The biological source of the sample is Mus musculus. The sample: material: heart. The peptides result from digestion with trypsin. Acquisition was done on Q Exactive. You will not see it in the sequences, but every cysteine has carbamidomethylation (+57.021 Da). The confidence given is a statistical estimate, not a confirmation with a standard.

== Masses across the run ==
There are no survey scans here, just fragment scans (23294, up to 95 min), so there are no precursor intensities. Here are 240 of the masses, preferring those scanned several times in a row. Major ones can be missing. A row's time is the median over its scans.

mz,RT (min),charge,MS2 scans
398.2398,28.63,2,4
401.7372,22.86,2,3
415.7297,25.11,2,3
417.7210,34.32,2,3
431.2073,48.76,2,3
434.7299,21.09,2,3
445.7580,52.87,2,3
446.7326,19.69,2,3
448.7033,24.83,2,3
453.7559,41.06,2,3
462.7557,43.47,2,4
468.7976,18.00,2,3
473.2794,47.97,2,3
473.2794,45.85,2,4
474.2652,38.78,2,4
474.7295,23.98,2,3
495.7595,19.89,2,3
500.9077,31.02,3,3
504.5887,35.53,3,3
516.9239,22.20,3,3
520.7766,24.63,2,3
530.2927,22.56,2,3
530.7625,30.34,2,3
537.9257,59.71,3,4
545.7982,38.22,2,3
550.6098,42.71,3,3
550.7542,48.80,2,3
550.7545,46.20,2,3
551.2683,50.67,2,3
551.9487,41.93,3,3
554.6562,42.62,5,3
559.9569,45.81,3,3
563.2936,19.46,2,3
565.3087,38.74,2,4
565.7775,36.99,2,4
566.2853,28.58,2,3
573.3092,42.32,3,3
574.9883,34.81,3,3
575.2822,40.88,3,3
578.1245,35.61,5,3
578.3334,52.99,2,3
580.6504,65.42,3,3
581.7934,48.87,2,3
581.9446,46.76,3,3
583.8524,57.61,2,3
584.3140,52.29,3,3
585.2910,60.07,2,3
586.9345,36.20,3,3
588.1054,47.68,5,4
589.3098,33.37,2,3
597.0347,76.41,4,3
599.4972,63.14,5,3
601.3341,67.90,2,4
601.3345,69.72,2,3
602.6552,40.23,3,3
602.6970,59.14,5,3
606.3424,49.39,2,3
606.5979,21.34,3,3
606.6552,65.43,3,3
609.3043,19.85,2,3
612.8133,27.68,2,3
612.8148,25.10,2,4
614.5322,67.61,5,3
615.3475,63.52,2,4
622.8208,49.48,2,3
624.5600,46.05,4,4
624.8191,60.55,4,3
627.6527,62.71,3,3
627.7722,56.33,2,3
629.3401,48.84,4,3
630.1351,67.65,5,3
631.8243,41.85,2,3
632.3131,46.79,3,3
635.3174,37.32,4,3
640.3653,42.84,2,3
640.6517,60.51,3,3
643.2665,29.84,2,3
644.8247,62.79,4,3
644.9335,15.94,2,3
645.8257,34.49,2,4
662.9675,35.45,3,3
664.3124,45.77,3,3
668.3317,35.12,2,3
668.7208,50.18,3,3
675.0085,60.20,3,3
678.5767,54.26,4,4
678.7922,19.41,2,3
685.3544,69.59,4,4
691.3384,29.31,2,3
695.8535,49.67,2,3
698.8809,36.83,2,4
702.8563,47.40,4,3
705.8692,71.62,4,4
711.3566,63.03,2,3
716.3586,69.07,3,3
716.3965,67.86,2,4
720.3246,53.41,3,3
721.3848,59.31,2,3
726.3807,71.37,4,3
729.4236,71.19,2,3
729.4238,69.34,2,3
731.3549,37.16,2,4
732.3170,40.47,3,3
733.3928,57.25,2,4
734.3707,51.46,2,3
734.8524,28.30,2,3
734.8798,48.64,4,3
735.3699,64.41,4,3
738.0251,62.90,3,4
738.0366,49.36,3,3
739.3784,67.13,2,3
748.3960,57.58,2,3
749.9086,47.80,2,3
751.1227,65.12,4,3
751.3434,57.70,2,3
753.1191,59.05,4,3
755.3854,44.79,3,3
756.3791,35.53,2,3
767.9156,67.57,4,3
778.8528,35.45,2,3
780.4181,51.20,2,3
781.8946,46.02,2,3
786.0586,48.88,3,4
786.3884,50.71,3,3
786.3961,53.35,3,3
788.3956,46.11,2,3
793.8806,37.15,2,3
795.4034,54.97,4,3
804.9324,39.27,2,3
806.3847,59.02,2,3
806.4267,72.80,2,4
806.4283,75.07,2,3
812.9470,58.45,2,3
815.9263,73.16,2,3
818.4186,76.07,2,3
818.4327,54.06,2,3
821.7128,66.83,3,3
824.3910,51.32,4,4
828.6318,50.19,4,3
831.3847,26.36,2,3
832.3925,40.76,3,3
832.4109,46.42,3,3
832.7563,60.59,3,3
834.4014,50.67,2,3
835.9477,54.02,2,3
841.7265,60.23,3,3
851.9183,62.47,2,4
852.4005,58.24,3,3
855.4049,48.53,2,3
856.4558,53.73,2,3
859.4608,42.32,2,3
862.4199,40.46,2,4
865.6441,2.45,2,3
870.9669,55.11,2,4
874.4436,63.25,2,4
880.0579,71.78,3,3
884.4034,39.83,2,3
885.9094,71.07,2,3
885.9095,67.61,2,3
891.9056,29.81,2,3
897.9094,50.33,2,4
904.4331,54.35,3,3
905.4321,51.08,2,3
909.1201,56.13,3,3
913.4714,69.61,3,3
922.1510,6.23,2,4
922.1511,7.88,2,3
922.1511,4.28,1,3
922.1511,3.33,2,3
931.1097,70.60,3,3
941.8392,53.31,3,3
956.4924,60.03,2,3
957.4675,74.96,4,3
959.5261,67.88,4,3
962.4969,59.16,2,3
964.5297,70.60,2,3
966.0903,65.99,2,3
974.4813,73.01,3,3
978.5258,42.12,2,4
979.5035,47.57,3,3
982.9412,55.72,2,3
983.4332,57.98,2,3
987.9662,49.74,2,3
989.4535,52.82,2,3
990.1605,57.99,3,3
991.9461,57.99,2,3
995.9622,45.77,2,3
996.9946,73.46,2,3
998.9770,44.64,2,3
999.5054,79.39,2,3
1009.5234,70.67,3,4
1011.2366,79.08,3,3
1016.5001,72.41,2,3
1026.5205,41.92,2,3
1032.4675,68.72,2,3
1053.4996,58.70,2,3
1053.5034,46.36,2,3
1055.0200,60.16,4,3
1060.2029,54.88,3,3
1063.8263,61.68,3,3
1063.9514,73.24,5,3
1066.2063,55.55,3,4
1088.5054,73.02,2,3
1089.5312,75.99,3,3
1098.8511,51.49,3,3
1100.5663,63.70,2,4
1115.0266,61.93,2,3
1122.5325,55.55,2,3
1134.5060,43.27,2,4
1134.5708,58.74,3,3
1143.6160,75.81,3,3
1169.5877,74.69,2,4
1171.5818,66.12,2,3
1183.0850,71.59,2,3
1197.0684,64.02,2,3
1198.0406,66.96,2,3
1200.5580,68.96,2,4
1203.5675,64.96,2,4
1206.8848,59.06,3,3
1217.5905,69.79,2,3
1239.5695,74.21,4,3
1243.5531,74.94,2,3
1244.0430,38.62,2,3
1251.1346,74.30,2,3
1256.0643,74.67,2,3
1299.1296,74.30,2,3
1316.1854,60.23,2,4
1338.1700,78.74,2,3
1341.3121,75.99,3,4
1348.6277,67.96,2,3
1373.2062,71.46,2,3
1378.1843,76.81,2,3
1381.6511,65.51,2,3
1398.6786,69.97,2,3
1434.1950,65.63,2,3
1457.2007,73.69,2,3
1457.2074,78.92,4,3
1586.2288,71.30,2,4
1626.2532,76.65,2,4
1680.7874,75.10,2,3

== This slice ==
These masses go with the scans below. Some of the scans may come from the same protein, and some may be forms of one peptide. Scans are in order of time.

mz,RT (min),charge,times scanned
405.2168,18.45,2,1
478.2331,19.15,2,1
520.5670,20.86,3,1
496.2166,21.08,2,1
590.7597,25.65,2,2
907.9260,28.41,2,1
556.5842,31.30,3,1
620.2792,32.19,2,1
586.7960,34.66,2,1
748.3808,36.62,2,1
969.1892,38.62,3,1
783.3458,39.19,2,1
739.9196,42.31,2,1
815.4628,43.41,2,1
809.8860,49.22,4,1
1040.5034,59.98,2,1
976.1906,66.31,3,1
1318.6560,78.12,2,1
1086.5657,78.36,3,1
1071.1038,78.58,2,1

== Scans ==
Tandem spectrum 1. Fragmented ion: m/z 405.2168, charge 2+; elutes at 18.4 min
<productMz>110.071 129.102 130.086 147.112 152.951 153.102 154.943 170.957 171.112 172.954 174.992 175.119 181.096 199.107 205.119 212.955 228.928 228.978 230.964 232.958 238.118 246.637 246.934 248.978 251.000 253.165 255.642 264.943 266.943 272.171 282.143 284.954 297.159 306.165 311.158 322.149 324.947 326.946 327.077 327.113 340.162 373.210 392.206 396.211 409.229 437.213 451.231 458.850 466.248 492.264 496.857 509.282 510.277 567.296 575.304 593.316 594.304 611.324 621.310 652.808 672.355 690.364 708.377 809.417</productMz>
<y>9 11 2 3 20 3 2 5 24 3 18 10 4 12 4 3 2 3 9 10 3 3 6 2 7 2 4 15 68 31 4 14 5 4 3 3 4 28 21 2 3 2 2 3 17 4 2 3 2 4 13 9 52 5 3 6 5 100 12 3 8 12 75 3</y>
Peak assignments: y1 175.119, y2 272.171, y3 409.229, y4 510.277, y4++ 255.642, y5 611.324, y5++ 306.165, y6 708.377, b2 199.107, y3-NH3 392.206, y4-H2O 492.264, y4-H2O++ 246.637, y5-H2O 593.316, y5-H2O++ 297.159, y6-H2O 690.364, b2-H2O 181.096, b3-H2O 282.143, a2 171.112, parent-H2O++ 396.211, int(TTH-H2O) 322.149, int(TTH) 340.162, int(PTTH) 437.213, imm(H) 110.071
Peptide call: TPTTHPR
Estimated confidence: near certain, 99%
From: Muscular LMNA-interacting protein (Mlip, Q5FW52)

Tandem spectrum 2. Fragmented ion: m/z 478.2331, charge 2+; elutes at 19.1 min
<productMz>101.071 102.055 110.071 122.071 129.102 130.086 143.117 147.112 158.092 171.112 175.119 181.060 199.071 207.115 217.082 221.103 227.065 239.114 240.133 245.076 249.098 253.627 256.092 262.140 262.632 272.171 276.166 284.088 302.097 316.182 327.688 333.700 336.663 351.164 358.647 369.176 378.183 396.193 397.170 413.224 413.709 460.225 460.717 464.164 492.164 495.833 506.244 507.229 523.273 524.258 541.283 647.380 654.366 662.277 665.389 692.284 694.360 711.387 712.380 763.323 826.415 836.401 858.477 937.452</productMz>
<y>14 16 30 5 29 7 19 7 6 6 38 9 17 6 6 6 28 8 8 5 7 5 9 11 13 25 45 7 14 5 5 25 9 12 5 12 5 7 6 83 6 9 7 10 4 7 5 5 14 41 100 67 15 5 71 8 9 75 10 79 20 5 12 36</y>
Peak assignments: y1 175.119, y2 276.166, y3 413.224, y4 541.283, y5 654.366, y5++ 327.688, y6 711.387, y7 826.415, y7++ 413.709, b2 245.076, b3 302.097, y1-NH3 158.092, y3-NH3 396.193, y4-H2O 523.273, y4-NH3 524.258, y4-H2O++ 262.140, y4-NH3++ 262.632, y6-NH3 694.360, b2-H2O 227.065, b3-H2O 284.088, b4-H2O 397.170, a1 102.055, a2 217.082, int(GL-CO) 143.117, int(GL) 171.112, int(HT-H2O) 221.103, int(HT) 239.114, imm(Q) 101.071, imm(H) 110.071
Peptide call: EN[Deamidated]GLQHTR
Estimated confidence: near certain, 99%
From: Plakophilin-2 (Pkp2, Q9CQ73)

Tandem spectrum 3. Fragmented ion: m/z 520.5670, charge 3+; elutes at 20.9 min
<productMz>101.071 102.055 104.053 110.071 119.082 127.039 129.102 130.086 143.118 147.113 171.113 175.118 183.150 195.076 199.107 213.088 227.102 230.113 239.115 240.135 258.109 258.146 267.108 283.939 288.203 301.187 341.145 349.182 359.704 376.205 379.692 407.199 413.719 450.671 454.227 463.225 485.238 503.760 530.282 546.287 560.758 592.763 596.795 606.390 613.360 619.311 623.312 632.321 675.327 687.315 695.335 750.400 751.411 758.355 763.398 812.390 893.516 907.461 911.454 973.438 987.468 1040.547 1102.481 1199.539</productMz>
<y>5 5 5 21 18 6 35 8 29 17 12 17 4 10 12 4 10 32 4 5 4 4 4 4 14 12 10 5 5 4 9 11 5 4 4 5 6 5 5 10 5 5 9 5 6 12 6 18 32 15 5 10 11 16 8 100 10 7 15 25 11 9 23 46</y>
Peak assignments: y1 175.118, y3 349.182, y6 687.315, y7 758.355, y9 973.438, y10 1102.481, y11 1199.539, b2 230.113, b2-NH3 213.088, int(PEN) 341.145, imm(Q) 101.071, imm(E) 102.055, imm(M) 104.053, imm(H) 110.071
Peptide call: TQMPENTASNHSSR
Estimated confidence: near certain, 98%
From: Muscular LMNA-interacting protein (Mlip, Q5FW52)

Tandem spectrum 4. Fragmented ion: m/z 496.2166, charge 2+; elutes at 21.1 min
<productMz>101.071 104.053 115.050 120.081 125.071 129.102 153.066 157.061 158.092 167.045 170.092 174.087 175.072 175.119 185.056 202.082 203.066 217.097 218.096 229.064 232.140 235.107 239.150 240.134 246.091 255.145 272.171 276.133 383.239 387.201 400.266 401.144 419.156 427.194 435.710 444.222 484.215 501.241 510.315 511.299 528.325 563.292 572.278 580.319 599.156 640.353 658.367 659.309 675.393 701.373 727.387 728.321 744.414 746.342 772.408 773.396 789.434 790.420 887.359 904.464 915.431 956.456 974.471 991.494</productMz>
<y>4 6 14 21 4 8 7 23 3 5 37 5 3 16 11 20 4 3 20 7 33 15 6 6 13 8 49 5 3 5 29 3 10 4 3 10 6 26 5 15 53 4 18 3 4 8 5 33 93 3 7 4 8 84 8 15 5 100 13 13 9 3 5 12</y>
Peak assignments: y1 175.119, y2 232.140, y4 444.222, y5 501.241, y6 572.278, y7 659.309, y8 746.342, b2 246.091, y1-NH3 158.092, y4-NH3 427.194, y5-NH3 484.215, b2-NH3 229.064, a2 218.096, imm(M) 104.053
Peptide call: NMSSAGPDGR
Estimated confidence: near certain, 99%
From: Plakophilin-2 (Pkp2, Q9CQ73)
Further peaks fit a co-eluting peptide: SNNFQKPR (2+), giving b2 202.082, y2 272.171, y3 400.266, y4 528.325, y5 675.393, y6 789.434

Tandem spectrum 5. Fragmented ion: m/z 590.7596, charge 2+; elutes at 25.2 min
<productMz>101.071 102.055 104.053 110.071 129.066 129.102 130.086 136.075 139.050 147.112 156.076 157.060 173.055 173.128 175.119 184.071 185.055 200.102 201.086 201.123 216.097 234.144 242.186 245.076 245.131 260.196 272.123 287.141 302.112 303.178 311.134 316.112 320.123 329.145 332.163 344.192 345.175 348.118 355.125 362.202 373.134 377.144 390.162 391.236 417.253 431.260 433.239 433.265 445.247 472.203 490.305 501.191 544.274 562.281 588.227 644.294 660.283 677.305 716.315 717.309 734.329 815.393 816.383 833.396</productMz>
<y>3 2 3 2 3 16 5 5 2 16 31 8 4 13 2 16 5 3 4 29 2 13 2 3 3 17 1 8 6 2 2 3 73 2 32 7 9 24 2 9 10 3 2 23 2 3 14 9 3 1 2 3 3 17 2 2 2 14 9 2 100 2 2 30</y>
Peak assignments: no assignments
Peptide call: not identified

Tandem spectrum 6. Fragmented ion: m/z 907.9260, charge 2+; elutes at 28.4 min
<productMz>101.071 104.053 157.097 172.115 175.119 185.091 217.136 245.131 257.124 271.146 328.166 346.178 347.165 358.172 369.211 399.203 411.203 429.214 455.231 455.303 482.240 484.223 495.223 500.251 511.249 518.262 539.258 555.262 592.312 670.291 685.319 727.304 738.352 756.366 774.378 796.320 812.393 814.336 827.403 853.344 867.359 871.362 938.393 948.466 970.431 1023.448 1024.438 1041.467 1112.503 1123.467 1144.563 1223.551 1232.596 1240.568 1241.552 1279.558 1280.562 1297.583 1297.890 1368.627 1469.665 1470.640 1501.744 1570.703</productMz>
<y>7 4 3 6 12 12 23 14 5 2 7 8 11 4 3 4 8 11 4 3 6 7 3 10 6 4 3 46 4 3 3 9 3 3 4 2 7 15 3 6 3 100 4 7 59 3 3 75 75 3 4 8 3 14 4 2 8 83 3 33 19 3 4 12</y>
Peak assignments: y1 175.119, y3 347.165, y4 484.223, y5 555.262, y6 670.291, y7 727.304, y8 814.336, y9 871.362, y10 970.431, y11 1041.467, y12 1112.503, y13 1240.568, y14 1297.583, y15 1368.627, y16 1469.665, y17 1570.703, b2 245.131, b3 346.178, b5 518.262, b8 774.378, y9-H2O 853.344, y11-H2O 1023.448, y11-NH3 1024.438, y14-NH3 1280.562, b3-H2O 328.166, b4-H2O 429.214, b5-H2O 500.251, b8-H2O 756.366, b9-H2O 827.403, a2 217.136, int(VG) 157.097, int(AGQ) 257.124, int(TAGQ) 358.172, imm(Q) 101.071, imm(M) 104.053
Peptide call: MLTTAGQAAVGSGDAHGDR
Estimated confidence: near certain, 99%
From: Plakophilin-2 (Pkp2, Q9CQ73)

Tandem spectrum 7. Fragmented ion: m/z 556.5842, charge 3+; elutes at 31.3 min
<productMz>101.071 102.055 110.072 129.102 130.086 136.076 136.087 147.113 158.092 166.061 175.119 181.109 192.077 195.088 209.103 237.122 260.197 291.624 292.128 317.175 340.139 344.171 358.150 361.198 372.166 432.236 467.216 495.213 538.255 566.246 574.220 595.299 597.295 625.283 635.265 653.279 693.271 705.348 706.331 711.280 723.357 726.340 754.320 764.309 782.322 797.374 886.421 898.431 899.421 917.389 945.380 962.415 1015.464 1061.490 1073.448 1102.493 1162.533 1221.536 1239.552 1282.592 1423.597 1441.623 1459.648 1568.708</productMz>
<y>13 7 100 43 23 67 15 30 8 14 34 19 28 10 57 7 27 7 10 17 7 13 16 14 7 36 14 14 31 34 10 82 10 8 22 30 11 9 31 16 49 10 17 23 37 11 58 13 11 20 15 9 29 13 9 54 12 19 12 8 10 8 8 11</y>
Peak assignments: y1 175.119, y2 361.198, y3 432.236, y4 595.299, y5 723.357, y6 886.421, y7 1015.464, y8 1102.493, y9 1239.552, y11 1459.648, b2 209.103, b3 372.166, b5 566.246, b6 653.279, b7 782.322, b8 945.380, b9 1073.448, y1-NH3 158.092, y5-NH3 706.331, y9-H2O 1221.536, y11-H2O 1441.623, b6-H2O 635.265, b7-H2O 764.309, a2 181.109, a3 344.171, a5 538.255, a6 625.283, a8 917.389, int(GH) 195.088, int(YQ) 292.128, int(HYG) 358.150, int(HYGH) 495.213, imm(Q) 101.071, imm(E) 102.055, imm(H) 110.072, imm(Y) 136.076
Peptide call: AHYGHSEYQYAWR
Estimated confidence: near certain, 99%
From: Plakophilin-2 (Pkp2, Q9CQ73)

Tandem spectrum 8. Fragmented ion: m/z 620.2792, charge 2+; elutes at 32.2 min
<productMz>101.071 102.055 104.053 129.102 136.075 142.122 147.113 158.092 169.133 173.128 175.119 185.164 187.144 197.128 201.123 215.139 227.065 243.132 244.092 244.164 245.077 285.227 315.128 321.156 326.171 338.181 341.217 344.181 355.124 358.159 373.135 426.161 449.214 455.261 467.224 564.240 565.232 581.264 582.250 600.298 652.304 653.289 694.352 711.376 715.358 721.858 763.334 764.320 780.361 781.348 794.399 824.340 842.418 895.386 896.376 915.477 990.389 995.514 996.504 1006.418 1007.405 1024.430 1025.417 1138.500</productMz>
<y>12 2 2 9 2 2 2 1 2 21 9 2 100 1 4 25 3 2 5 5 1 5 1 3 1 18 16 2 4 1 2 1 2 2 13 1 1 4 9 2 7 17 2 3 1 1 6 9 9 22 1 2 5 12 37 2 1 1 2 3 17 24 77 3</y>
Peak assignments: no assignments
Peptide call: unknown
A peptide near this m/z would explain some peaks: TVTIKEDQVMQQNPPK (3+), giving y1 147.113, b2 201.123, y2 244.164, y3 341.217, y4 455.261, y6 711.376, y7 842.418, b8 915.477

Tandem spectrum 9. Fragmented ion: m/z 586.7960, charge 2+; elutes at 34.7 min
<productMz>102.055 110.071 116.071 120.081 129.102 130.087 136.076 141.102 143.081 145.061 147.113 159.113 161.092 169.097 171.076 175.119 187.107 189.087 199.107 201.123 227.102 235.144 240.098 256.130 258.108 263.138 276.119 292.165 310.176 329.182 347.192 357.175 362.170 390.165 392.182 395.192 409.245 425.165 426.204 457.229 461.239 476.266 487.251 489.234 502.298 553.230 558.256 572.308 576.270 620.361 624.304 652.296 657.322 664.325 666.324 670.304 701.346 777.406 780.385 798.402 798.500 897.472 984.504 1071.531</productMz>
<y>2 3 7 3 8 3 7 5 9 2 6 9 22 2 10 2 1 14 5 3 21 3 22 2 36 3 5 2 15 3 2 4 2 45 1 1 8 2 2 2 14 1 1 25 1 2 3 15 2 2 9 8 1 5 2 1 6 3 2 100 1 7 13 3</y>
Peak assignments: y1 147.113, y2 310.176, y3 409.245, y4 572.308, y5 701.346, y6 798.402, y7 897.472, y8 984.504, y9 1071.531, b2 189.087, b3 276.119, y1-H2O 129.102, y1-NH3 130.087, y2-H2O 292.165, y6-H2O 780.385, b2-H2O 171.076, b3-H2O 258.108, b4-H2O 357.175, a2 161.092, int(SV-CO) 159.113, int(SV-H2O) 169.097, int(SV) 187.107, int(PE-CO) 199.107, int(PE) 227.102, int(YV-CO) 235.144, int(YV) 263.138, int(PEY) 390.165, int(EYV) 392.182, int(YVY) 426.204, int(VPEY) 489.234, int(PEYVY) 652.296, imm(E) 102.055, imm(Y) 136.076
Peptide call: TSSVPEYVYK
Estimated confidence: near certain, 99%
From: Plakophilin-2 (Pkp2, Q9CQ73)

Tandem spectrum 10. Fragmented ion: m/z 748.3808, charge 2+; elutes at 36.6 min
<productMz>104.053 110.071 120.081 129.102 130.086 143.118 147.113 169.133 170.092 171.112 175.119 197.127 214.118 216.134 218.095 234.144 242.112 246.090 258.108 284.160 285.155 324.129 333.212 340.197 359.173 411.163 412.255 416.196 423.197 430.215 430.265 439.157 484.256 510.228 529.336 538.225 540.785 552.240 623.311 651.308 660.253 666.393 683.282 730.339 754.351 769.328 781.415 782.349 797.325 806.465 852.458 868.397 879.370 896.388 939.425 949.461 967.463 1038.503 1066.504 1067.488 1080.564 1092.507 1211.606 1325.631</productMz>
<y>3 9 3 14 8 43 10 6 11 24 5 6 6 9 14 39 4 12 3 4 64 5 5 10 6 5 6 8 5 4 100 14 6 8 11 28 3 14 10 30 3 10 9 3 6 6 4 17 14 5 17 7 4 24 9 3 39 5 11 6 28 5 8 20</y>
Peak assignments: y1 147.113, y2 234.144, y3 333.212, y4 430.265, y5 529.336, y6 666.393, y7 781.415, y8 852.458, y10 1080.564, y10++ 540.785, y11 1211.606, b2 171.112, b3 285.155, b4 416.196, b10 1066.504, y1-H2O 129.102, y1-NH3 130.086, y2-H2O 216.134, y4-H2O 412.255, y9-H2O 949.461, a2 143.118, a10 1038.503, int(VP-CO) 169.133, int(VP) 197.127, int(VN) 214.118, int(NM-CO) 218.095, int(NM) 246.090, int(PVS) 284.160, int(ADH) 324.129, int(NML) 359.173, int(ADHV) 423.197, int(DADH) 439.157, imm(M) 104.053, imm(H) 110.071
Peptide call: AVNMLDADHVPVSK
Estimated confidence: near certain, 99%
From: Plakophilin-2 (Pkp2, Q9CQ73)

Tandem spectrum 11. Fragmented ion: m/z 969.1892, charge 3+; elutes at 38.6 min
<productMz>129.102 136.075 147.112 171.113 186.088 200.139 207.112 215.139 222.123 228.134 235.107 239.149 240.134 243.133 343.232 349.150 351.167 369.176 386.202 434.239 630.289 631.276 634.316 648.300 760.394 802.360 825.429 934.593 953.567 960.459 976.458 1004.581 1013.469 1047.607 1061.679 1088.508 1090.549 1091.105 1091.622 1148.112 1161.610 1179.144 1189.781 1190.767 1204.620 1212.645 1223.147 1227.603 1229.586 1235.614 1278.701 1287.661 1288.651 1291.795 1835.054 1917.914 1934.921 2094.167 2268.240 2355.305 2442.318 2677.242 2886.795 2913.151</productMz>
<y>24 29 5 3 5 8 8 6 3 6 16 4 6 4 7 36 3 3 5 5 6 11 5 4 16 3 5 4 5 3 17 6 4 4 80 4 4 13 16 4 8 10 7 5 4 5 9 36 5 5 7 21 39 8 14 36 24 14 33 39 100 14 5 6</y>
Peak assignments: y1 147.112, y3 343.232, y10 1061.679, y11 1189.781, y17 1835.054, y18++ 953.567, y20 2094.167, y20++ 1047.607, y21++ 1091.105, y22 2268.240, y23 2355.305, y24 2442.318, b2 235.107, b3 349.150, y1-H2O 129.102, y24-H2O++ 1212.645, a2 207.112, int(AN) 186.088, int(NL-CO) 200.139, int(LT) 215.139, int(NL) 228.134, int(ANLS) 386.202, imm(Y) 136.075
Peptide call: YANLSSSSSTASESQLTKPGVIRPVPVK as its M+2 isotope
Estimated confidence: very likely, 90%
From: Muscular LMNA-interacting protein (Mlip, Q5FW52)

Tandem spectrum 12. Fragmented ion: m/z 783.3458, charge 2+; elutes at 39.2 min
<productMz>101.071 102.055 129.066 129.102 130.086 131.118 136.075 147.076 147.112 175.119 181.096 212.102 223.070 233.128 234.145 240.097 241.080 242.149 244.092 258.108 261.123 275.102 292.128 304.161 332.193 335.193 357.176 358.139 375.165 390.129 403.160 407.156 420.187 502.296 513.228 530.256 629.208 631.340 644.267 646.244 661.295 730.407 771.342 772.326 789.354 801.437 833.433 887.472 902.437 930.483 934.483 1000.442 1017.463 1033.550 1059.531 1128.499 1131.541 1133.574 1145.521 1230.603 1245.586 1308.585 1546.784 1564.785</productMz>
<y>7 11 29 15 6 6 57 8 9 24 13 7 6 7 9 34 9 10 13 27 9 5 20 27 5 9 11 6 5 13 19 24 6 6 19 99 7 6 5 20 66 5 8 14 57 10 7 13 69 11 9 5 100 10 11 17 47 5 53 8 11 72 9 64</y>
Peak assignments: y1 175.119, y2 304.161, y4 530.256, y5 661.295, y6 789.354, y7 902.437, y8 1017.463, y9 1145.521, y10 1308.585, b2 258.108, y4-NH3 513.228, y5-NH3 644.267, y6-H2O 771.342, y6-NH3 772.326, y8-NH3 1000.442, y9-NH3 1128.499, b2-H2O 240.097, b2-NH3 241.080, b3-H2O 403.160, b5-H2O 646.244, a1 102.055, int(LQ) 242.149, int(QD) 244.092, int(QY) 292.128, int(QDL) 357.176, int(YQD) 407.156, int(QYQ) 420.187, imm(Q) 101.071, imm(Y) 136.075
Peptide call: EQYQDLQMPEER
Estimated confidence: near certain, 99%
From: Plakophilin-2 (Pkp2, Q9CQ73)
Further peaks fit a co-eluting peptide: RIGIFGQDEDVTSK (2+), giving y1 147.112, y2 234.145, y3 335.193, b8 887.472, b10 1131.541, b11 1230.603

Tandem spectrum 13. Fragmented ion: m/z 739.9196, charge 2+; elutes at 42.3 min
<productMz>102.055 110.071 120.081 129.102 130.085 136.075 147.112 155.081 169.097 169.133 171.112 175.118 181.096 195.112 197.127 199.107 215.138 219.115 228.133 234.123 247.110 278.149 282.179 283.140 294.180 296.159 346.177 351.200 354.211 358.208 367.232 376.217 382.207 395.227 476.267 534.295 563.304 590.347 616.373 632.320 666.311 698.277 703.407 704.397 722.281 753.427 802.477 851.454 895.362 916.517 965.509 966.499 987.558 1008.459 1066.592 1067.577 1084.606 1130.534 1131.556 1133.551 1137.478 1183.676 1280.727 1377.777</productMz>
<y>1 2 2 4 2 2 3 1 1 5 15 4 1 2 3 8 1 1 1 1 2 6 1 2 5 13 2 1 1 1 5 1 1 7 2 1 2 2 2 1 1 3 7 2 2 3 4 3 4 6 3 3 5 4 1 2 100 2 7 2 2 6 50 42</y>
Peak assignments: y1 175.118, y6 616.373, y7 703.407, y8 802.477, y9 916.517, y10 987.558, y11 1084.606, y12 1183.676, y13 1280.727, y14 1377.777, b2 199.107, b3 296.159, b4 395.227, y11-H2O 1066.592, y11-NH3 1067.577, y11-NH3++ 534.295, b2-H2O 181.096, b3-H2O 278.149, a2 171.112, a4 367.232, int(PA) 169.097, int(PV-CO) 169.133, int(PP) 195.112, int(PV) 197.127, int(PAN) 283.140, int(PPV) 294.180, int(VPAN) 382.207
Peptide call: TPPVPANVSGATVLR
Estimated confidence: near certain, 99%
From: Muscular LMNA-interacting protein (Mlip, Q5FW52)

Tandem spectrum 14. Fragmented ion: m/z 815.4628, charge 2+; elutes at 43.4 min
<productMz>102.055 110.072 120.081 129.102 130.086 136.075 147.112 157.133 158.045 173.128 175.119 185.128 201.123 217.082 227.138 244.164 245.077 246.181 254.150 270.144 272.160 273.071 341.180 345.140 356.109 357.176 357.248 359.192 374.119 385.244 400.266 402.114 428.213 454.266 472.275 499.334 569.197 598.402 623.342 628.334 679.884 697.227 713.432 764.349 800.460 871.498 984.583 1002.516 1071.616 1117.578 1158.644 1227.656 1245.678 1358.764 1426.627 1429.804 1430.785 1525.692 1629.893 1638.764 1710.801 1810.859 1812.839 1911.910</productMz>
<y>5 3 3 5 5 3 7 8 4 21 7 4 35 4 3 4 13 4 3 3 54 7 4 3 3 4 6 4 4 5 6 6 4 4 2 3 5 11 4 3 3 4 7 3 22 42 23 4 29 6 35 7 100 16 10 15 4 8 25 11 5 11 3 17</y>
Peak assignments: y1 147.112, y2 244.164, y3 400.266, y4 499.334, y5 598.402, y6 713.432, y7 800.460, y8 871.498, y9 984.583, y10 1071.616, y11 1158.644, y12 1245.678, y12++ 623.342, y13 1358.764, y13++ 679.884, y14 1429.804, b2 201.123, b3 272.160, b4 385.244, b5 472.275, y1-H2O 129.102, y1-NH3 130.086, y2-NH3 227.138, y12-H2O 1227.656, b3-H2O 254.150, b5-H2O 454.266, b7-H2O 628.334, a2 173.128, a4 357.248, int(LA-CO) 157.133, int(LA) 185.128, int(AISS) 359.192
Peptide call: SLAISSSLASDVVRPK
Estimated confidence: near certain, 99%
From: Muscular LMNA-interacting protein (Mlip, Q5FW52)

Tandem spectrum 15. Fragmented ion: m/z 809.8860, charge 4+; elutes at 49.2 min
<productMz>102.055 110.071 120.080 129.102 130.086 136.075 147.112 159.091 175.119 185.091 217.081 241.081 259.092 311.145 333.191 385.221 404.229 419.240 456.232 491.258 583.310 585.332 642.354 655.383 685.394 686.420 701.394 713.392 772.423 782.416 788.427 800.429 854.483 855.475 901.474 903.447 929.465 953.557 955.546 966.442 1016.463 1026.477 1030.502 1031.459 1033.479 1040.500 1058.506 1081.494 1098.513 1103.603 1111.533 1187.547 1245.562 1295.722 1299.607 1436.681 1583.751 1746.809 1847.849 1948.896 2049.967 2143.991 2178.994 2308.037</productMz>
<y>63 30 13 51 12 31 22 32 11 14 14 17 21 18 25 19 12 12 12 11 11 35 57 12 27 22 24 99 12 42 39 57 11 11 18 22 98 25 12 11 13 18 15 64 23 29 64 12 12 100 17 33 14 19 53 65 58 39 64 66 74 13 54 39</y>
Peak assignments: y1 147.112, y2 333.191, y3 404.229, y4 491.258, y6 701.394, y7 788.427, y8 903.447, y9 1040.500, y10 1111.533, y13 1436.681, y14 1583.751, y15 1746.809, y16 1847.849, y17 1948.896, y18 2049.967, y19 2178.994, y20 2308.037, b3 385.221, b5 585.332, b6 642.354, b7 713.392, b8 800.429, b9 929.465, b10 1058.506, b11 1187.547, y1-H2O 129.102, y1-NH3 130.086, y17-NH3++ 966.442, y18-H2O++ 1016.463, y19-NH3++ 1081.494, b8-H2O 782.416, b9-H2O++ 456.232, a7 685.394, a8 772.423, a9 901.474, int(SP) 185.091, int(SE) 217.081, int(EE-H2O) 241.081, int(EE) 259.092, imm(E) 102.055, imm(H) 110.071, imm(F) 120.080, imm(Y) 136.075, imm(W) 159.091
Peptide call: RLDVTGASEEETTTYFHSTAHDSPLSAWK
Estimated confidence: near certain, 99%
From: Muscular LMNA-interacting protein (Mlip, Q5FW52)

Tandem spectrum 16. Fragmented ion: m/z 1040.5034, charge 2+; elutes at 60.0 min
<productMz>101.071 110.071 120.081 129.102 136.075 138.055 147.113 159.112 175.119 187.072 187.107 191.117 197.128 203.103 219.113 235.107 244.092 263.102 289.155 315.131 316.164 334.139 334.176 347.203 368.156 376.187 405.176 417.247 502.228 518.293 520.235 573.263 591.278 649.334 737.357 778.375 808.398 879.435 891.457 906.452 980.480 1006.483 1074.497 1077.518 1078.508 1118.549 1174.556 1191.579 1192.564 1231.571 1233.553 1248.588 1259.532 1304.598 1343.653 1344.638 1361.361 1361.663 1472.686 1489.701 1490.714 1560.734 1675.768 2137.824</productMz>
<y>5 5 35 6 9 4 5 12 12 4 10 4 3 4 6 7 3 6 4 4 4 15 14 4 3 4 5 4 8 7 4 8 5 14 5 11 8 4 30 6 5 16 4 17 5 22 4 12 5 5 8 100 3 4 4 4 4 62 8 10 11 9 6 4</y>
Peak assignments: y1 175.119, y3 417.247, y4 518.293, y5 649.334, y6 778.375, y7 891.457, y8 1006.483, y9 1077.518, y10 1191.579, y11 1248.588, y12 1361.663, y15 1675.768, b2 187.107, b3 334.176, b5 520.235, b6 591.278, y10-NH3 1174.556, y11-NH3 1231.571, y12-H2O 1343.653, y12-NH3 1344.638, y13-NH3 1472.686, b3-H2O 316.164, b5-H2O 502.228, b6-H2O 573.263, a2 159.112, int(AD) 187.072, int(FA-CO) 191.117, int(FA) 219.113, int(DAQ) 315.131, int(FAD) 334.139, int(FADA) 405.176, imm(Q) 101.071, imm(F) 120.081
Peptide call: SVFADAQLGNADIEMTLER
Estimated confidence: near certain, 99%
From: Plakophilin-2 (Pkp2, Q9CQ73)

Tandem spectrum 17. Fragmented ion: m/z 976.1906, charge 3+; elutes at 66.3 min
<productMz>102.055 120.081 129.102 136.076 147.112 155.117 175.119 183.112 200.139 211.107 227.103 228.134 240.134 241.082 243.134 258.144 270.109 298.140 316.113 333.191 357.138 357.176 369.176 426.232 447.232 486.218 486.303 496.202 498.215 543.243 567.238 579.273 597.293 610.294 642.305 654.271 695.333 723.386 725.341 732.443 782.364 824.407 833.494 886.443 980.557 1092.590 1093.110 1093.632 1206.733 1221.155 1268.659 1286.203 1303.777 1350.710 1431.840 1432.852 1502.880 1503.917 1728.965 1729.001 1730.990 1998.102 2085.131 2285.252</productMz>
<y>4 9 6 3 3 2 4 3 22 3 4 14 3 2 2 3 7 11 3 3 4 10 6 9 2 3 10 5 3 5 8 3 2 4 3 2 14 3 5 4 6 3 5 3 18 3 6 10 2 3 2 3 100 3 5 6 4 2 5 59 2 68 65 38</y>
Peak assignments: y1 175.119, y4 486.303, y6 732.443, y7 833.494, y8 980.557, y9 1093.632, y10 1206.733, y11 1303.777, y15 1729.001, y18 1998.102, y19 2085.131, y20++ 1092.590, y21 2285.252, b2 228.134, b3 357.176, b4 486.218, b5 543.243, b6 642.305, b2-NH3 211.107, b7-H2O 725.341, b8-H2O 824.407, a2 200.139, int(PE) 227.103, int(GVT-H2O) 240.134, int(LE) 243.134, int(GVT) 258.144, int(PGD) 270.109, int(PEA) 298.140, int(EEG) 316.113, int(SPGD) 357.138, int(PEAK) 426.232, int(PGDPE) 496.202, int(PGDPEA) 567.238, imm(E) 102.055, imm(F) 120.081
Peptide call: NLEEGVTVSPGDPEAKPLIFTFVPTLR
Estimated confidence: near certain, 99%
From: a variant or close relative of Muscular LMNA-interacting protein (Mlip, Q5FW52)
Further peaks fit a co-eluting peptide: FGIGDGNLQYYLYNWK (2+), giving y1 147.112, y2 333.191, y3 447.232, y4 610.294, y5 723.386, y6 886.443

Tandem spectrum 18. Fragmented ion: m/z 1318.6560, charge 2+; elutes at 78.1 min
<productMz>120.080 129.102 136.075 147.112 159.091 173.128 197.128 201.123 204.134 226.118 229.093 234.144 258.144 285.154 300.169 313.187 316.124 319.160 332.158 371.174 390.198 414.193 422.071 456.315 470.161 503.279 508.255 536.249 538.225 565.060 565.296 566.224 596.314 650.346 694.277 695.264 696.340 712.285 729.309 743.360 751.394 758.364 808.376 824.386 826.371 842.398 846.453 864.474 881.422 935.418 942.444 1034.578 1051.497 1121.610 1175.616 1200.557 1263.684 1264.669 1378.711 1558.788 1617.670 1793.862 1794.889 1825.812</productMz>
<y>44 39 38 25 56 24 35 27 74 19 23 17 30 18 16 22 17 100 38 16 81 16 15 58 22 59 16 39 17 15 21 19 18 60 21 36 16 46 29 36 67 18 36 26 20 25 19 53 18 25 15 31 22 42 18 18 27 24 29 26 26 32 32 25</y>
Peak assignments: no assignments
Peptide call: no confident match

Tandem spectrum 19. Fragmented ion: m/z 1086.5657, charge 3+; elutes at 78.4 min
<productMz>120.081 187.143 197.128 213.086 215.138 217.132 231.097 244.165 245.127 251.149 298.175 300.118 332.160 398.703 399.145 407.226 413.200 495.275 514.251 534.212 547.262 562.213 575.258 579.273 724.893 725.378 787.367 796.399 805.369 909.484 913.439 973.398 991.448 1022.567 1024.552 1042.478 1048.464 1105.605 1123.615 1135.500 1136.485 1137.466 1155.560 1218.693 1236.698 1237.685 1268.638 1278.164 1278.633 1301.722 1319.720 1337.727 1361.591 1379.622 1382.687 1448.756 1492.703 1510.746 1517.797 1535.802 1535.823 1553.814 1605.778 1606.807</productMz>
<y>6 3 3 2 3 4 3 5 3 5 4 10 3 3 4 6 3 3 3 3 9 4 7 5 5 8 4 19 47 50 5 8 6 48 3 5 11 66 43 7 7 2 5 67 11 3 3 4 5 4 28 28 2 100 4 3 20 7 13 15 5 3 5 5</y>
Peak assignments: y2 244.165, y3 407.226, y5 579.273, y7 805.369, y8 991.448, y9 1048.464, y10 1135.500, y12 1379.622, y13 1492.703, y14 1605.778, b2 251.149, b4 495.275, b7 796.399, b7++ 398.703, b8 909.484, b9 1022.567, b10 1123.615, b11 1236.698, b14 1553.814, b20++ 1105.605, y7-H2O 787.367, b11-H2O 1218.693, b12-H2O 1319.720, b13-H2O++ 724.893, b14-H2O 1535.823, int(IT-CO) 187.143, int(IT-H2O) 197.128, int(IT) 215.138, int(PF-CO) 217.132, int(PF) 245.127, int(PFS) 332.160, int(PEGDY) 562.213, int(PFSGW) 575.258, imm(F) 120.081
Peptide call: HLMITEALLTLTESVIIPFSGWPEGDYPK
Estimated confidence: near certain, 99%
From: Plakophilin-2 (Pkp2, Q9CQ73)
Further peaks fit a co-eluting peptide: ETVFSVQNLIEGLEYEFR (2+), giving b2 231.097, y7 913.439, y8 1042.478, y9 1155.560, y11 1382.687, y12 1510.746

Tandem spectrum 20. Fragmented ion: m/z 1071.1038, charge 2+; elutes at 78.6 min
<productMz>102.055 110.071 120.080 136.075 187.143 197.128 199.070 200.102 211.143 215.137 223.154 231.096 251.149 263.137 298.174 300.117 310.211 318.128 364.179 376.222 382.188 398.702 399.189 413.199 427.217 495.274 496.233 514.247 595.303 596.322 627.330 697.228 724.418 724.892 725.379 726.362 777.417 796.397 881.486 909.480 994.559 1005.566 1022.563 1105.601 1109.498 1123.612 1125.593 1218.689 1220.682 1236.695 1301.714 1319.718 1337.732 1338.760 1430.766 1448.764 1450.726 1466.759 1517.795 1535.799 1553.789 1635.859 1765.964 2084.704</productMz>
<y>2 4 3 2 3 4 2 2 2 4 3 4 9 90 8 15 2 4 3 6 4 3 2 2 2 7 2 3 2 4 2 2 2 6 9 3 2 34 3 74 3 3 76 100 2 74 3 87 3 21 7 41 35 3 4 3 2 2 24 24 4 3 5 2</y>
Compared with scan 19, this peptide measures about 1116.48 Da lighter. Shared peaks include scan 19's b2, b4, b7, b8, b9, b10 and b11. Shifted by that mass: scan 19's y12 to 263.137 (y2 here), y13 to 376.222 (y3 here).
Peak assignments: y2 263.137, y3 376.222, b2 251.149, b3 382.188, b4 495.274, b5 596.322, b7 796.397, b8 909.480, b9 1022.563, b10 1123.612, b11 1236.695, b12 1337.732, b14++ 777.417, b16 1765.964, b3-H2O 364.179, b10-H2O 1105.601, b11-H2O 1218.689, b13-H2O 1448.764, b13-H2O++ 724.892, b14-H2O 1535.799, a2 223.154, a8 881.486, int(IT-CO) 187.143, int(IT-H2O) 197.128, int(IP) 211.143, int(IT) 215.137, int(TE) 231.096, int(TES-H2O) 300.117, int(TES) 318.128, imm(E) 102.055, imm(H) 110.071, imm(F) 120.080
Peptide call: HLMITEALLTLTESVIIPF
Estimated confidence: near certain, 99%
From: Plakophilin-2 (Pkp2, Q9CQ73)

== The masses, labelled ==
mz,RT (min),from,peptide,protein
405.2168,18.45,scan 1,TPTTHPR,Mlip
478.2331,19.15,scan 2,EN[Deamidated]GLQHTR,Pkp2
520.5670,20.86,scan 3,TQMPENTASNHSSR,Mlip
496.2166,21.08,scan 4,NMSSAGPDGR,Pkp2
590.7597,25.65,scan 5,no label,-
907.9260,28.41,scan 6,MLTTAGQAAVGSGDAHGDR,Pkp2
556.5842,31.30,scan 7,AHYGHSEYQYAWR,Pkp2
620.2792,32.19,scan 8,no label,-
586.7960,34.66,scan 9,TSSVPEYVYK,Pkp2
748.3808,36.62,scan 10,AVNMLDADHVPVSK,Pkp2
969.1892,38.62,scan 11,YANLSSSSSTASESQLTKPGVIRPVPVK as its M+2 isotope,Mlip
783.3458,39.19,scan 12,EQYQDLQMPEER,Pkp2
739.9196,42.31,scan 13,TPPVPANVSGATVLR,Mlip
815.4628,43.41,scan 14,SLAISSSLASDVVRPK,Mlip
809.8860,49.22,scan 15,RLDVTGASEEETTTYFHSTAHDSPLSAWK,Mlip
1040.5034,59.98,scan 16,SVFADAQLGNADIEMTLER,Pkp2
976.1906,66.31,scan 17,NLEEGVTVSPGDPEAKPLIFTFVPTLR,a variant or close relative of Mlip
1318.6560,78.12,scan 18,no label,-
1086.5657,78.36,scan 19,HLMITEALLTLTESVIIPFSGWPEGDYPK,Pkp2
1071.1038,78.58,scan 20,HLMITEALLTLTESVIIPF,Pkp2

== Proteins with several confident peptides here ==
- Scans 1, 3, 11, 13, 14, 15 and 17: 7 peptides of Muscular LMNA-interacting protein (Mlip, Q5FW52) or of its close relatives.
- Scans 2, 4, 6, 7, 9, 10, 12, 16, 19 and 20: 10 peptides of Plakophilin-2 (Pkp2, Q9CQ73). These scans cover residues 80-89, 159-171, 276-327, 431-459, 478-487, 571-582 and 642-649 of its 795 residues.